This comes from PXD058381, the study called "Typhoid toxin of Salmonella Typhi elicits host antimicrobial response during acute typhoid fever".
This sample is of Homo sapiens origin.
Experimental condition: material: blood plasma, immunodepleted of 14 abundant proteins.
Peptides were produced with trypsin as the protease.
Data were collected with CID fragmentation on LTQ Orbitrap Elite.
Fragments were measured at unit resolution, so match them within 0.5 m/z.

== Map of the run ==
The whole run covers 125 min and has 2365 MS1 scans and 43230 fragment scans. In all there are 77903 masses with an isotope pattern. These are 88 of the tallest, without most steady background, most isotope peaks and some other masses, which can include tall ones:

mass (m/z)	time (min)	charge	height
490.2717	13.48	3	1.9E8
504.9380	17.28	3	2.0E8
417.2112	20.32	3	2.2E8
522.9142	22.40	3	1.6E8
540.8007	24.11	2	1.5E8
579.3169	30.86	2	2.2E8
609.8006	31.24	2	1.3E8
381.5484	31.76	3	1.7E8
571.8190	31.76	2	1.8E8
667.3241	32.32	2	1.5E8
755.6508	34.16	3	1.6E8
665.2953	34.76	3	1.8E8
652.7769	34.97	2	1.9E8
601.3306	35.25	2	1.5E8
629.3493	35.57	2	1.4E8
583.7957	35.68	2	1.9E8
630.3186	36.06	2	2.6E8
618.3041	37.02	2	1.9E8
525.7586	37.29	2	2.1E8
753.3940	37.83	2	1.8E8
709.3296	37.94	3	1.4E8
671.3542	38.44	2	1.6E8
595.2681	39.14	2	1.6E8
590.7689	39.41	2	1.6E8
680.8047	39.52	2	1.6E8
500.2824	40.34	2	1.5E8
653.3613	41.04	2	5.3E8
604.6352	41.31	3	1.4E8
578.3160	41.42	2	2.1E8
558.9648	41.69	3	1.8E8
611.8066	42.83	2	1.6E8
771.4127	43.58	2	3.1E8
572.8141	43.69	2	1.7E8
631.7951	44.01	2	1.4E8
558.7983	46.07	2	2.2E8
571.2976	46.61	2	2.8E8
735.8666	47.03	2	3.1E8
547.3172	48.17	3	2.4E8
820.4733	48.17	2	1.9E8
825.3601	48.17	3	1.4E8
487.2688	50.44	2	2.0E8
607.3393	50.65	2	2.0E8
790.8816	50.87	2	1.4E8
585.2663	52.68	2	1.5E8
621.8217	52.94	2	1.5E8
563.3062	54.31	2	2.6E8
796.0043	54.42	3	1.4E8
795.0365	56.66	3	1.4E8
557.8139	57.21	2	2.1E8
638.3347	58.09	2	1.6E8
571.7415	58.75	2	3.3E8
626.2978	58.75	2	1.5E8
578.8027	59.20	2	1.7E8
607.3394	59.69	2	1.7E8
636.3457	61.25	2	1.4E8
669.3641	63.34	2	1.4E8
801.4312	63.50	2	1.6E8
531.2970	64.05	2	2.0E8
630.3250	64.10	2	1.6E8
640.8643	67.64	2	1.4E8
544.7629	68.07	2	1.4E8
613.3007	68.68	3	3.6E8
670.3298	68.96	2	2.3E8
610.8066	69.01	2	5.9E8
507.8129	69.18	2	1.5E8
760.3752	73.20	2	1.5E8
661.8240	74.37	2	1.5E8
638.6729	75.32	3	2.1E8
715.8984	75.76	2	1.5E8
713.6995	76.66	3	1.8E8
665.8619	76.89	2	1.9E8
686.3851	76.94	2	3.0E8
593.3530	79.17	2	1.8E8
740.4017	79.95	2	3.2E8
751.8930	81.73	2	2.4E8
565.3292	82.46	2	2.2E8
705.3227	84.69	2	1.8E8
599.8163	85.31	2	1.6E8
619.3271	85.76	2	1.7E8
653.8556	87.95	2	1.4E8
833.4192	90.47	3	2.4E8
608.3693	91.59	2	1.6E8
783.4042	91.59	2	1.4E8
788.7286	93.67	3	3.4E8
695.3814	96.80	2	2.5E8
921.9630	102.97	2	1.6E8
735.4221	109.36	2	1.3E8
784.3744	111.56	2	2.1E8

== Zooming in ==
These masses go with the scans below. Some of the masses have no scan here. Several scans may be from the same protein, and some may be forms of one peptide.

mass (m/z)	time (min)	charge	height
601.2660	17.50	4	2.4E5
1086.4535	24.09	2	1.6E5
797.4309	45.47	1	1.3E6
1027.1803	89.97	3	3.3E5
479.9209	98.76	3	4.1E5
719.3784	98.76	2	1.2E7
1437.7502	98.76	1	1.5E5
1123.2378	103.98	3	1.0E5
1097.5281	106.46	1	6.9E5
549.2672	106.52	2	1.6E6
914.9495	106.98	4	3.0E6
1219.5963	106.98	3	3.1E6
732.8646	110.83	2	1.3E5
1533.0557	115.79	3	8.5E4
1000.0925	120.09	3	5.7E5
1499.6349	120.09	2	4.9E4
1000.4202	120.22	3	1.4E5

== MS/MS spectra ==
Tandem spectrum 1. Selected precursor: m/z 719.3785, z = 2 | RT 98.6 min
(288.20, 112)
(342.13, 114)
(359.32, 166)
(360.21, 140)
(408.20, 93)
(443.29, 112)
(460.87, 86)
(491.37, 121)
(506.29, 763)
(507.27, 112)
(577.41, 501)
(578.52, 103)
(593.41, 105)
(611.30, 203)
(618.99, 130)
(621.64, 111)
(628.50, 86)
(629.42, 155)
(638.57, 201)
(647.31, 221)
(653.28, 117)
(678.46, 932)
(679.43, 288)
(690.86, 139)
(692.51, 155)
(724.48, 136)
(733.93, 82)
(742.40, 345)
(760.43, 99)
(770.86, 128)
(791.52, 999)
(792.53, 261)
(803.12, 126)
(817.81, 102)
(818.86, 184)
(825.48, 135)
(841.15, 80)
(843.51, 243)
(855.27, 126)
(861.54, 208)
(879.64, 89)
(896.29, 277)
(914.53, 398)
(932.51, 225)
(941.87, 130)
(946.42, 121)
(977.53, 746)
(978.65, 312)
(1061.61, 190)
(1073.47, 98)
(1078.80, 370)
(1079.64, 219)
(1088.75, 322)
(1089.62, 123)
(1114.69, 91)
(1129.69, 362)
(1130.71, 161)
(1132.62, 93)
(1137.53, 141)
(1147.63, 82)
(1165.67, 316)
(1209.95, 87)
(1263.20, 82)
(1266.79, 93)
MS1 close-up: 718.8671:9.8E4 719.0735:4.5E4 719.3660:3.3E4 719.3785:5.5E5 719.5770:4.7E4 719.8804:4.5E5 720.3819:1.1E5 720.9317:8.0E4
Fragment ions:
  288.20 y2
  342.13 b5-H2O
  359.32 y3
  360.21 b5
  443.29 b6-H2O
  506.29 y4
  507.27 y4 M+1
  577.41 y5
  578.52 y5 M+1
  618.99 y11++
  629.42 b7-H2O
  647.31 b7
  678.46 y6
  679.43 y6 M+1
  742.40 b8-H2O
  760.43 b8
  791.52 y7
  792.53 y7 M+1
  843.51 b9-H2O
  861.54 b9
  914.53 b10-H2O
  932.51 b10
  977.53 y8
  978.65 y8 M+1
  1061.61 b11-H2O or y9-NH3
  1078.80 y9
  1132.62 b12-H2O
  1165.67 y10
Likeliest peptide: GGSASTWLTAFALR
Match probability: 99%
Alternative assignments: -
From: Complement C5 (C5, P01031)

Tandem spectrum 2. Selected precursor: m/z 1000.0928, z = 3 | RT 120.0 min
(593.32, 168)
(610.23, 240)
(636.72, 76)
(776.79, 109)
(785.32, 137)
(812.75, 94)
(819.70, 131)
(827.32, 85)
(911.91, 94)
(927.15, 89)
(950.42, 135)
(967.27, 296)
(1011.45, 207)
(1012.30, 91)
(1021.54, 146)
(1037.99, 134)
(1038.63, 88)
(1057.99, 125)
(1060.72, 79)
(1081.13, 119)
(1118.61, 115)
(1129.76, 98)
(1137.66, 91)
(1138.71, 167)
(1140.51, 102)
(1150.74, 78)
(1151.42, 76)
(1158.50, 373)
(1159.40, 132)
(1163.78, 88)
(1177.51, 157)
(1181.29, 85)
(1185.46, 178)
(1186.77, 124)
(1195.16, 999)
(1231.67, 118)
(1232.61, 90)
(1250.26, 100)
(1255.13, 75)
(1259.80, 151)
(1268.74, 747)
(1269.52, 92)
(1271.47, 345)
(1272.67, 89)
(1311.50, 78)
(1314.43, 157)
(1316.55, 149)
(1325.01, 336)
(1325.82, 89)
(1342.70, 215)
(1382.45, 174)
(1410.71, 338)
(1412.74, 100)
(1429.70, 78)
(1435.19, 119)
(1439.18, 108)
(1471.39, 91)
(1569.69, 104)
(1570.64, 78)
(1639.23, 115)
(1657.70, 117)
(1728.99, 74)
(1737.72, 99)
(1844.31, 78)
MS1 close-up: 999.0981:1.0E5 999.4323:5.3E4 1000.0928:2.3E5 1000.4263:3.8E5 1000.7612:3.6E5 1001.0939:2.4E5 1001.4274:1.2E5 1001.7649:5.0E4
Fragment ions:
  610.23 y5
  785.32 b14++
  950.42 y8-NH3
  967.27 y8
  1011.45 b9
  1012.30 b9 M+1
  1038.63 y9
  1081.13 b19++
  1138.71 b20++
  1140.51 b10-H2O
  1158.50 b10
  1159.40 b10 M+1
  1185.46 y10
  1195.16 b21++
  1268.74 b22++
  1271.47 b11
  1272.67 b11 M+1
  1314.43 y11
  1325.01 b23++
  1342.70 b12
  1410.71 b25++
  1429.70 y12
  1569.69 b14
  1570.64 b14 M+1
Likeliest peptide: DTTC(+57.02)SSC(+57.02)QAFLANLDEFAEDIFLNGC(+57.02)
Match probability: 90%
Alternative assignments: -
From: Complement C5 (C5, P01031)

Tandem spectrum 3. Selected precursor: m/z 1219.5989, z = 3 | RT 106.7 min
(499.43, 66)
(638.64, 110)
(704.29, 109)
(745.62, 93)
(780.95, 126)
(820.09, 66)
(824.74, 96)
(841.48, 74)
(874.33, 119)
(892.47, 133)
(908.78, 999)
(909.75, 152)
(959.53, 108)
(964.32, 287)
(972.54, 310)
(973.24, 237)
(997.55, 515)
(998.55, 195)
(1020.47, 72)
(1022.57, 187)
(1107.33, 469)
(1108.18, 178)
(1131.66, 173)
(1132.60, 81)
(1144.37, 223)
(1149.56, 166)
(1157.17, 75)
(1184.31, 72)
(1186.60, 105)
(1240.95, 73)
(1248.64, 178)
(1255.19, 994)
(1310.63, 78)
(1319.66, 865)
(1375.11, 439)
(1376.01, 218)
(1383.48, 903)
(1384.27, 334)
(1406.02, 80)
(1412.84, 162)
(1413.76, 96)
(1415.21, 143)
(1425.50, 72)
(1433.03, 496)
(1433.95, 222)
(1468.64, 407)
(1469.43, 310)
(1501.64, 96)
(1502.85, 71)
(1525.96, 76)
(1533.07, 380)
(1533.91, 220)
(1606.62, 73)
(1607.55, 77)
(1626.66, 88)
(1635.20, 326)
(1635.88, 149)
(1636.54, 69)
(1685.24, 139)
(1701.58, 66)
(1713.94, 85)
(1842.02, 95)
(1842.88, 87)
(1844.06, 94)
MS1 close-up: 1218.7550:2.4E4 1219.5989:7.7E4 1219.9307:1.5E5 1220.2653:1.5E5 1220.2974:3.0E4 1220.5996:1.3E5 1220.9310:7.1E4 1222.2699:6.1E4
Fragment ions:
  499.43 y7++
  638.64 y9++
  704.29 b6-H2O
  745.62 y11++
  780.95 y12++
  824.74 y13++
  874.33 b8-H2O
  892.47 b8
  908.78 y15++
  972.54 y16++
  997.55 y7
  998.55 y7 M+1
  1020.47 b9
  1107.33 y19++
  1149.56 b10
  1248.64 b11
  1319.66 y23++
  1383.48 y24++
  1433.03 y25++
  1468.64 y26++
  1501.64 b14
  1533.07 y27++
  1606.62 y28++
  1635.20 y29++
  1713.94 b16
  1842.02 b17
  1842.88 b17 M+1
Likeliest peptide: EC(+57.02)VGFEAVQEVPVGLVQPASATLYDYYNPERR
Match probability: 99%
Alternative assignments: -
From: Complement C4-B (C4B, P0C0L5) (or a close relative)

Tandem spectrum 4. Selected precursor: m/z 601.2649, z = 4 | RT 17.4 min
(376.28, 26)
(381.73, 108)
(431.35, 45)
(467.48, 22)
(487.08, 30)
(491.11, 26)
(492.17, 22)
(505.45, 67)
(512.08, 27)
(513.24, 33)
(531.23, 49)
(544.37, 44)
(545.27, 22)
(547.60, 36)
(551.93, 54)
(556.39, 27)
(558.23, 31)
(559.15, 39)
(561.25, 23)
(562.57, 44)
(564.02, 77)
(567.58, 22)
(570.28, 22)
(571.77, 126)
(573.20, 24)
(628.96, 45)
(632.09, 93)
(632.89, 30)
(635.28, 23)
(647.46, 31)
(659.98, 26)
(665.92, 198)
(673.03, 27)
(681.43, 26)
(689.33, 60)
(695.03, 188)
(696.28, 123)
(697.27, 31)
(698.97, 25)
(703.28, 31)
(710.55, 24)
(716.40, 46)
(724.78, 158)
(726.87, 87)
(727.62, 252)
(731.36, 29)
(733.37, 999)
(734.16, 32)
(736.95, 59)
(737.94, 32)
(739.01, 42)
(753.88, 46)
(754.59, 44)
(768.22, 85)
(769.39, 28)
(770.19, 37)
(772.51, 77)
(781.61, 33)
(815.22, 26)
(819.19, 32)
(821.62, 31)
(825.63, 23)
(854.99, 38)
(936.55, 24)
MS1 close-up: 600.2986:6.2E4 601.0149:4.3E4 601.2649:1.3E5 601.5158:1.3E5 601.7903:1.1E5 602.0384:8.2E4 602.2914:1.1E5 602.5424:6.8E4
Fragment ions:
  376.28 y3
  632.09 y11++
  665.92 y19+++
  695.03 y20+++ or b6
  724.78 y14++
  733.37 y21+++
  768.22 y15++
Likeliest peptide: GM(+15.99)DSC(+57.02)KGDSGGAFAVQDPNDKTK picked at isotope +1
Match probability: 55%
Alternative assignments: GM(+15.99)DSC(+57.02)KGDSGGAFAVQDPN(+0.98)DKTK, 30%; something else, 15%
From: Complement C1s subcomponent (C1S, P09871)

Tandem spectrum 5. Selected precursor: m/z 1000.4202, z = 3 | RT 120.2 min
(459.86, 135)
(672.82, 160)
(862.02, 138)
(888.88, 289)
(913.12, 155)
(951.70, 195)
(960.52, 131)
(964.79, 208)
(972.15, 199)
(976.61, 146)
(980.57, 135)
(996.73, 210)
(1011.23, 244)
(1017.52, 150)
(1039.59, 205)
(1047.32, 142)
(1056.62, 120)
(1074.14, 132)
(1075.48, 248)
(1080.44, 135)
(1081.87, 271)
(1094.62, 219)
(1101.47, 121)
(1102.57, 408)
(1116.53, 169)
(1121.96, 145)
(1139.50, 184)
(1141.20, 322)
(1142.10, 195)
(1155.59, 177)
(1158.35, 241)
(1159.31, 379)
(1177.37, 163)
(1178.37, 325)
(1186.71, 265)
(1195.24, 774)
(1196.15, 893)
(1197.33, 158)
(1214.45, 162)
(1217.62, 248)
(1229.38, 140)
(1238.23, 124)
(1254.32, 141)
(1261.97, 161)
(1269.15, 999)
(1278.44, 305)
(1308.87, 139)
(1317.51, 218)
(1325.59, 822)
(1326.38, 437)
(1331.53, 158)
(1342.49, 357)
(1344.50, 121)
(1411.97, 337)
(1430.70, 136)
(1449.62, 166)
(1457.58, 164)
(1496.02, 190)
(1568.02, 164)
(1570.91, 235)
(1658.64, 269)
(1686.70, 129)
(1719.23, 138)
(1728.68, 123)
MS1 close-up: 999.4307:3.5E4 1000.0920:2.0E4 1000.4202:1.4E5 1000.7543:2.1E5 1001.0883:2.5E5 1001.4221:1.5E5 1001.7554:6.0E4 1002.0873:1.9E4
Fragment ions:
  1011.23 b9
  1081.87 b19++
  1158.35 b10
  1186.71 b21-H2O++
  1195.24 b21++
  1269.15 b22++
  1325.59 b23++
  1342.49 b12
  1457.58 b13
  1728.68 y15
Likeliest peptide: DTTC(+57.02)SSC(+57.02)QAFLAN(+0.98)LDEFAEDIFLNGC(+57.02)
Match probability: 45%
Alternative assignments: something else, 55%
From: Complement C5 (C5, P01031), if the peptide is right

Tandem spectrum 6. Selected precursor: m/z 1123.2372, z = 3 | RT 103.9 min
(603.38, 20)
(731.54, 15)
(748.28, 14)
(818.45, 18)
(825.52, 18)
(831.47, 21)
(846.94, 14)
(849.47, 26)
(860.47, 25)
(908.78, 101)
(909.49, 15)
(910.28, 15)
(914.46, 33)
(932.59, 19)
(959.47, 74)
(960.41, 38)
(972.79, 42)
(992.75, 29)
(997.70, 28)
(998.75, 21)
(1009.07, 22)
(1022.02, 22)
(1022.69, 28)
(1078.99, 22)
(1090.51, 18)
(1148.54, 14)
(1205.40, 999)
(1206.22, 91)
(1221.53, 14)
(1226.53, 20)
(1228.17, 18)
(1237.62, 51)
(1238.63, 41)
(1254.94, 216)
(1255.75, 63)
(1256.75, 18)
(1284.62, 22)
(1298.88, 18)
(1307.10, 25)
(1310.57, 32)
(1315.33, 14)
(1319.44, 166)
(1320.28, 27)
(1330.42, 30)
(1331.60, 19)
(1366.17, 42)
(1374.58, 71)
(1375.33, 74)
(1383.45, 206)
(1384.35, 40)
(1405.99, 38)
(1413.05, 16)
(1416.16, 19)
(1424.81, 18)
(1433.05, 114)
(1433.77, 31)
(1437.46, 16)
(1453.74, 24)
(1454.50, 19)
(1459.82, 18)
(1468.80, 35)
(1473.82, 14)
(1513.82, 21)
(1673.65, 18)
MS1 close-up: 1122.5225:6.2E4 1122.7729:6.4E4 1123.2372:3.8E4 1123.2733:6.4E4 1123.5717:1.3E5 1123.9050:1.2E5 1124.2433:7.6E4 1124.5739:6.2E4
Relative to scan 3, the neutral mass is about 289.09 Da lighter. Recurring here: that scan's y15++, y16++, y23++, y24++ and y25++. Moved by the same mass: scan 3's b10 to 860.47 (b8 here), b11 to 959.47 (b9 here).
Fragment ions:
  860.47 b8
  908.78 y15++
  959.47 b9
  960.41 b9 M+1
  972.79 y16++
  1022.02 y17++
  1205.40 y21++
  1254.94 y22++
  1319.44 y23++
  1383.45 y24++
  1433.05 y25++
Likeliest peptide: VGFEAVQEVPVGLVQPASATLYDYYNPERR
Match probability: 90%
Alternative assignments: -
From: Complement C4-B (C4B, P0C0L5) (or a close relative)

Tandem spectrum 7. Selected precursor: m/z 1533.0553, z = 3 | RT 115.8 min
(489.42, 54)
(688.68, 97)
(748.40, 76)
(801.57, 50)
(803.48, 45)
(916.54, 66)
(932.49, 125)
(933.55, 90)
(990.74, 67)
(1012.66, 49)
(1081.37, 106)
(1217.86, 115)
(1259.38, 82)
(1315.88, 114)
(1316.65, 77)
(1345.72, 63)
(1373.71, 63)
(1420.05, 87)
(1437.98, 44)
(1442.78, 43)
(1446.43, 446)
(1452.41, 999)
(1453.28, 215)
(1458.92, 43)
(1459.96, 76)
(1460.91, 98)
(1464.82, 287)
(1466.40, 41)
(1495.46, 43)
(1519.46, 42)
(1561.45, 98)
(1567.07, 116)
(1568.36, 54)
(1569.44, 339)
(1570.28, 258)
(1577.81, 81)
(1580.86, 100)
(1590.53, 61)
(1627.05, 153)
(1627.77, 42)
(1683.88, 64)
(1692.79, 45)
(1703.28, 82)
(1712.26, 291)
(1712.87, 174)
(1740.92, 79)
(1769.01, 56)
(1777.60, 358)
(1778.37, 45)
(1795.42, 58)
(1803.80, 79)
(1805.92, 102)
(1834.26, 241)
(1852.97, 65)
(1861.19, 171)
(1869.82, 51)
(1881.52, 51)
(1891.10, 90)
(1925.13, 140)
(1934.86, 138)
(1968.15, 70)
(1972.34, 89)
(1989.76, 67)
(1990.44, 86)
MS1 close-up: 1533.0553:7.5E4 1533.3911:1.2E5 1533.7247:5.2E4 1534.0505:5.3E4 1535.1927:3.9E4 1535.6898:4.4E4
Fragment ions:
  748.40 y6
  1259.38 y21++
  1373.71 y23++
  1420.05 y37+++
  1442.78 b13-NH3
  1446.43 y24-H2O++ or y38-H2O+++
  1452.41 y38+++
  1459.96 b13
  1464.82 y12
  1495.46 y39+++
  1567.07 b28++
  1569.44 y27++
  1627.05 y28++
  1683.88 y29++
  1692.79 y14
  1703.28 y30-H2O++ or b31-NH3++
  1712.26 y30++
  1769.01 y31-H2O++
  1777.60 y31++
  1795.42 b32-H2O++
  1805.92 y15
  1834.26 y32++
  1861.19 b33++
  1891.10 y33++
  1972.34 y34++
Likeliest peptide: LEPGKEYLIMGLDGATYDLEGHPQ(+0.98)YLLDSNSWIEEMPSER
Match probability: 70%
Alternative assignments: something else, 30%
From: Complement C4-B (C4B, P0C0L5) (or a close relative), if the peptide is right

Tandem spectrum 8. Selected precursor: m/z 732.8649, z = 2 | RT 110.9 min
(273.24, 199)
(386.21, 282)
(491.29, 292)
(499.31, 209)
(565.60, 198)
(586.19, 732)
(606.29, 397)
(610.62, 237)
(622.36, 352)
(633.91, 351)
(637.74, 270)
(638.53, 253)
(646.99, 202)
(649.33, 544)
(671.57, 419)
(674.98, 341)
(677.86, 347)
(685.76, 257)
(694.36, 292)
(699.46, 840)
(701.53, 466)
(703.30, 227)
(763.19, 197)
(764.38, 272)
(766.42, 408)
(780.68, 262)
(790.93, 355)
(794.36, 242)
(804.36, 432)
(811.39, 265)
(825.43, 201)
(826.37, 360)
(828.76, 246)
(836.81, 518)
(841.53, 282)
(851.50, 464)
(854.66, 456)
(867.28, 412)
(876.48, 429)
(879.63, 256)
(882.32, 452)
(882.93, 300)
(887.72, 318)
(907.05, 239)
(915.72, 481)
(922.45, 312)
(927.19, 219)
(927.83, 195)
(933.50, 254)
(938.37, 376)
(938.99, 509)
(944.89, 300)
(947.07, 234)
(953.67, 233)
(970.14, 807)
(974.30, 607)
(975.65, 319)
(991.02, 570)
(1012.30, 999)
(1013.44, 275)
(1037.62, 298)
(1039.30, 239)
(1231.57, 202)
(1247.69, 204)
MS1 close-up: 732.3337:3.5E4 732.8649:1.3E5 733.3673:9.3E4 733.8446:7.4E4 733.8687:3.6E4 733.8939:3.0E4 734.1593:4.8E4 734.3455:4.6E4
Fragment ions:
  386.21 y4-H2O
  491.29 y5
  586.19 b5
  633.91 y11++
  699.46 b6
  766.42 y7
  879.63 y8
  974.30 b8
  1231.57 b11
Likeliest peptide: (+27.99)-GLEEELQFSLGSK
Match probability: 85%
Alternative assignments: something else, 15%
From: Complement C4-B (C4B, P0C0L5) (or a close relative)

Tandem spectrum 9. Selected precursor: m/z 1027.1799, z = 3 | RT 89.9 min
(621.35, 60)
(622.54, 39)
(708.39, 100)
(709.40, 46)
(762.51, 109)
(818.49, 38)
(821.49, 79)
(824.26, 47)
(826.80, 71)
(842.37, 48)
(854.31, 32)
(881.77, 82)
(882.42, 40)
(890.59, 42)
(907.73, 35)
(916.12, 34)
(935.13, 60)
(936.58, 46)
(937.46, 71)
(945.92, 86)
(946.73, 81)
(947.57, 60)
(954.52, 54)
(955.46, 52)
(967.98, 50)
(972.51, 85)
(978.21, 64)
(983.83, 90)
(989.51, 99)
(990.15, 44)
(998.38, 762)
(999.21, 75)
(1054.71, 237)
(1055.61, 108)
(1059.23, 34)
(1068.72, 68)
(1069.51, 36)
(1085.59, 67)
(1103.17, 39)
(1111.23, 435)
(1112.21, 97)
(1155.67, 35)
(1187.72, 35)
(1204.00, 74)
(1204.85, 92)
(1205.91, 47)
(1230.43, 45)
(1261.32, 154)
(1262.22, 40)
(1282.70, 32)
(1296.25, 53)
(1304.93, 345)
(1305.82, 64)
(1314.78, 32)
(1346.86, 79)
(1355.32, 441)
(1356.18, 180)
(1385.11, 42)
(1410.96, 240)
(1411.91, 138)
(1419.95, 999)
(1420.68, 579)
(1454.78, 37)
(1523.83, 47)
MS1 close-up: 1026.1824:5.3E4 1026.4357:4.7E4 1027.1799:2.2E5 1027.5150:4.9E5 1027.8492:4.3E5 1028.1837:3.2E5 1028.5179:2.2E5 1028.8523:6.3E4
Fragment ions:
  621.35 y5
  708.39 y6
  709.40 y6 M+1
  762.51 y14++
  821.49 y7
  842.37 b7-NH3
  890.59 y16++
  935.13 b17++
  936.58 y8
  945.92 y17-NH3++ or y17-H2O++
  972.51 b8
  998.38 y18++
  1054.71 y19++
  1085.59 b9
  1111.23 y20++
  1261.32 y22++
  1282.70 b11-H2O
  1304.93 y23++
  1355.32 y24++
  1419.95 y25++
  1523.83 y14
Likeliest peptide: LQETSNWLLSQQQAD(-18.01)GSFQDLSPVIHR
Match probability: 40%
Alternative assignments: LQETSNWLLSQQQADGS(-18.01)FQDLSPVIHR, 35%; LQETSNWLLSQQQADGSFQD(-18.01)LSPVIHR, 10%; something else, 15%
From: Complement C4-B (C4B, P0C0L5)

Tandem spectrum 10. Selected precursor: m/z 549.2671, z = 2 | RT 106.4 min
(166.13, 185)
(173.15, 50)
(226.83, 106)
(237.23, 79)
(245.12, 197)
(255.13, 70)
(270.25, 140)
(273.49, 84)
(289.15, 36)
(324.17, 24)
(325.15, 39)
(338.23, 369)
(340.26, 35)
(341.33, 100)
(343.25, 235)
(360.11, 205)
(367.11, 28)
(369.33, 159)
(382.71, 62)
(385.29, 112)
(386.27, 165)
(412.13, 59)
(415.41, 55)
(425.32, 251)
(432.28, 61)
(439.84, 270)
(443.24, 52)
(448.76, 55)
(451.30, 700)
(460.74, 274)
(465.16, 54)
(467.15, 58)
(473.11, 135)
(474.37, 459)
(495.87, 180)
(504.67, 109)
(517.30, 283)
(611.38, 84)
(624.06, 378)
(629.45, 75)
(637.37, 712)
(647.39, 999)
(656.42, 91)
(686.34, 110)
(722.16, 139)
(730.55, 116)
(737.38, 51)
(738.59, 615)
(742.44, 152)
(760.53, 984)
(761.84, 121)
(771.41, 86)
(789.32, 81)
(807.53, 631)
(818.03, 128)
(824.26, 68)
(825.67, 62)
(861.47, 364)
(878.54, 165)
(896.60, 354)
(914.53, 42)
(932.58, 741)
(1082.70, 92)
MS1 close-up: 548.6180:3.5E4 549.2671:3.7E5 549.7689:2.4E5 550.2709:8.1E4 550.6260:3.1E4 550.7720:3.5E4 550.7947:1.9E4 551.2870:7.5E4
Compared with scan 1, the neutral mass is about 340.22 Da lighter. The peaks in common include that scan's b5, b7, b8, b9 and b10. Moved by the same mass: that scan's y4 to 166.13 (y1 here), y5 to 237.23 (y2 here), y6 to 338.23 (y3 here), y7 to 451.30 (y4 here), y8 to 637.37 (y5 here).
Fragment ions:
  166.13 y1
  237.23 y2
  245.12 a4
  255.13 b4-H2O
  338.23 y3
  360.11 b5
  443.24 b6-H2O
  451.30 y4
  629.45 b7-H2O
  637.37 y5
  647.39 b7
  738.59 y6
  742.44 b8-H2O
  760.53 b8
  861.47 b9
  878.54 y8-H2O
  896.60 y8
  914.53 b10-H2O
  932.58 b10
Likeliest peptide: GGSASTWLTAF
Match probability: 99%
Alternative assignments: -
From: Complement C5 (C5, P01031)

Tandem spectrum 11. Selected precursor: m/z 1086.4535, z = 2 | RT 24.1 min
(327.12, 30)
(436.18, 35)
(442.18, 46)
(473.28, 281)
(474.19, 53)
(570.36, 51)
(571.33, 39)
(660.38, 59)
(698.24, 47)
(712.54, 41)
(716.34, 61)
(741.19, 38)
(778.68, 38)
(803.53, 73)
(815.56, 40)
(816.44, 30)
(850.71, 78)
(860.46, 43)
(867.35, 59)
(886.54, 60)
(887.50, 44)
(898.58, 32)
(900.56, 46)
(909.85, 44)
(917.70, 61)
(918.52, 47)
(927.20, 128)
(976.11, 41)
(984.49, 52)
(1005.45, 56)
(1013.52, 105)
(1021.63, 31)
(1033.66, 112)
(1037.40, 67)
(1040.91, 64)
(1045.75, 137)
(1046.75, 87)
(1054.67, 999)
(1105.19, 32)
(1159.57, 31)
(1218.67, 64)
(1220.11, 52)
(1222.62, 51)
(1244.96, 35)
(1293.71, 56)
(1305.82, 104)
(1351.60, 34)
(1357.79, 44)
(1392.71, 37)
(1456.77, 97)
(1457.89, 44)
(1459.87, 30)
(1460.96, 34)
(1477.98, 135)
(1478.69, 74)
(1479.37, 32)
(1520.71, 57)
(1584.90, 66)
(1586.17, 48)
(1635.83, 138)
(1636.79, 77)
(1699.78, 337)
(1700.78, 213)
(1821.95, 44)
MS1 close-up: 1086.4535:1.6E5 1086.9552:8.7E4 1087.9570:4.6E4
Fragment ions:
  473.28 y4
  474.19 y4 M+1
  716.34 y6
  803.53 y16++
  815.56 y7
  867.35 b8
  886.54 y8
  887.50 y8 M+1
  927.20 y18++
  1013.52 b20++
  1033.66 y9
  1218.67 y12
  1305.82 y13
  1357.79 b14
  1456.77 b15
  1457.89 b15 M+1
  1459.87 y15-H2O
  1477.98 y15
  1584.90 b16
  1699.78 b17
  1700.78 b17 M+1
Likeliest peptide: GM(+15.99)DSC(+57.02)KGDSGGAFAVQDPNDK
Match probability: 99%
Alternative assignments: -
From: Complement C1s subcomponent (C1S, P09871)

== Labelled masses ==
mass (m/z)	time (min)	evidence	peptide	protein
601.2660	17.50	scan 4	GM(+15.99)DSC(+57.02)KGDSGGAFAVQDPNDKTK picked at isotope +1 (modification uncertain)	C1S
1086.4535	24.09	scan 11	GM(+15.99)DSC(+57.02)KGDSGGAFAVQDPNDK	C1S
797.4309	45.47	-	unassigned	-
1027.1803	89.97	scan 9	LQETSNWLLSQQQAD(-18.01)GSFQDLSPVIHR (site uncertain)	C4B
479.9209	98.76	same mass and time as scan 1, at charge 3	GGSASTWLTAFALR	C5
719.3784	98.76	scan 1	GGSASTWLTAFALR	C5
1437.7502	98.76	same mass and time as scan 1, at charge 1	GGSASTWLTAFALR	C5
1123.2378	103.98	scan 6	VGFEAVQEVPVGLVQPASATLYDYYNPERR	C4B (or a close relative)
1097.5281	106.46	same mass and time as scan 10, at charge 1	GGSASTWLTAF	C5
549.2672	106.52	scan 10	GGSASTWLTAF	C5
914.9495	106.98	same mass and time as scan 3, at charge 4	EC(+57.02)VGFEAVQEVPVGLVQPASATLYDYYNPERR	C4B (or a close relative)
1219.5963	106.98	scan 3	EC(+57.02)VGFEAVQEVPVGLVQPASATLYDYYNPERR	C4B (or a close relative)
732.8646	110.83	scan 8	(+27.99)-GLEEELQFSLGSK	C4B (or a close relative)
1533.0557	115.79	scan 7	LEPGKEYLIMGLDGATYDLEGHPQ(+0.98)YLLDSNSWIEEMPSER (uncertain)	C4B (or a close relative), if the peptide is right
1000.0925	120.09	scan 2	DTTC(+57.02)SSC(+57.02)QAFLANLDEFAEDIFLNGC(+57.02)	C5
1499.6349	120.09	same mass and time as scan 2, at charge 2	DTTC(+57.02)SSC(+57.02)QAFLANLDEFAEDIFLNGC(+57.02)	C5
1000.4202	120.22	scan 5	DTTC(+57.02)SSC(+57.02)QAFLAN(+0.98)LDEFAEDIFLNGC(+57.02) (only a guess)	C5, if the peptide is right

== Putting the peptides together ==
- Scans 1, 2 and 10: 3 peptides of Complement C5 (C5, P01031). These scans cover residues 1071-1084 and 1651-1676 of its 1676 residues. Scan 5 may belong here too.
- Scans 3, 6, 8 and 9: 4 peptides of Complement C4-B (C4B, P0C0L5). These scans cover residues 1100-1126, 1353-1365 and 1534-1565 of its 1744 residues. 3 of the peptides could also come from a close relative. Scan 7 may belong here too.
- Scans 4 and 11: 2 peptides of Complement C1s subcomponent (C1S, P09871). These scans cover residues 624-646 of its 688 residues.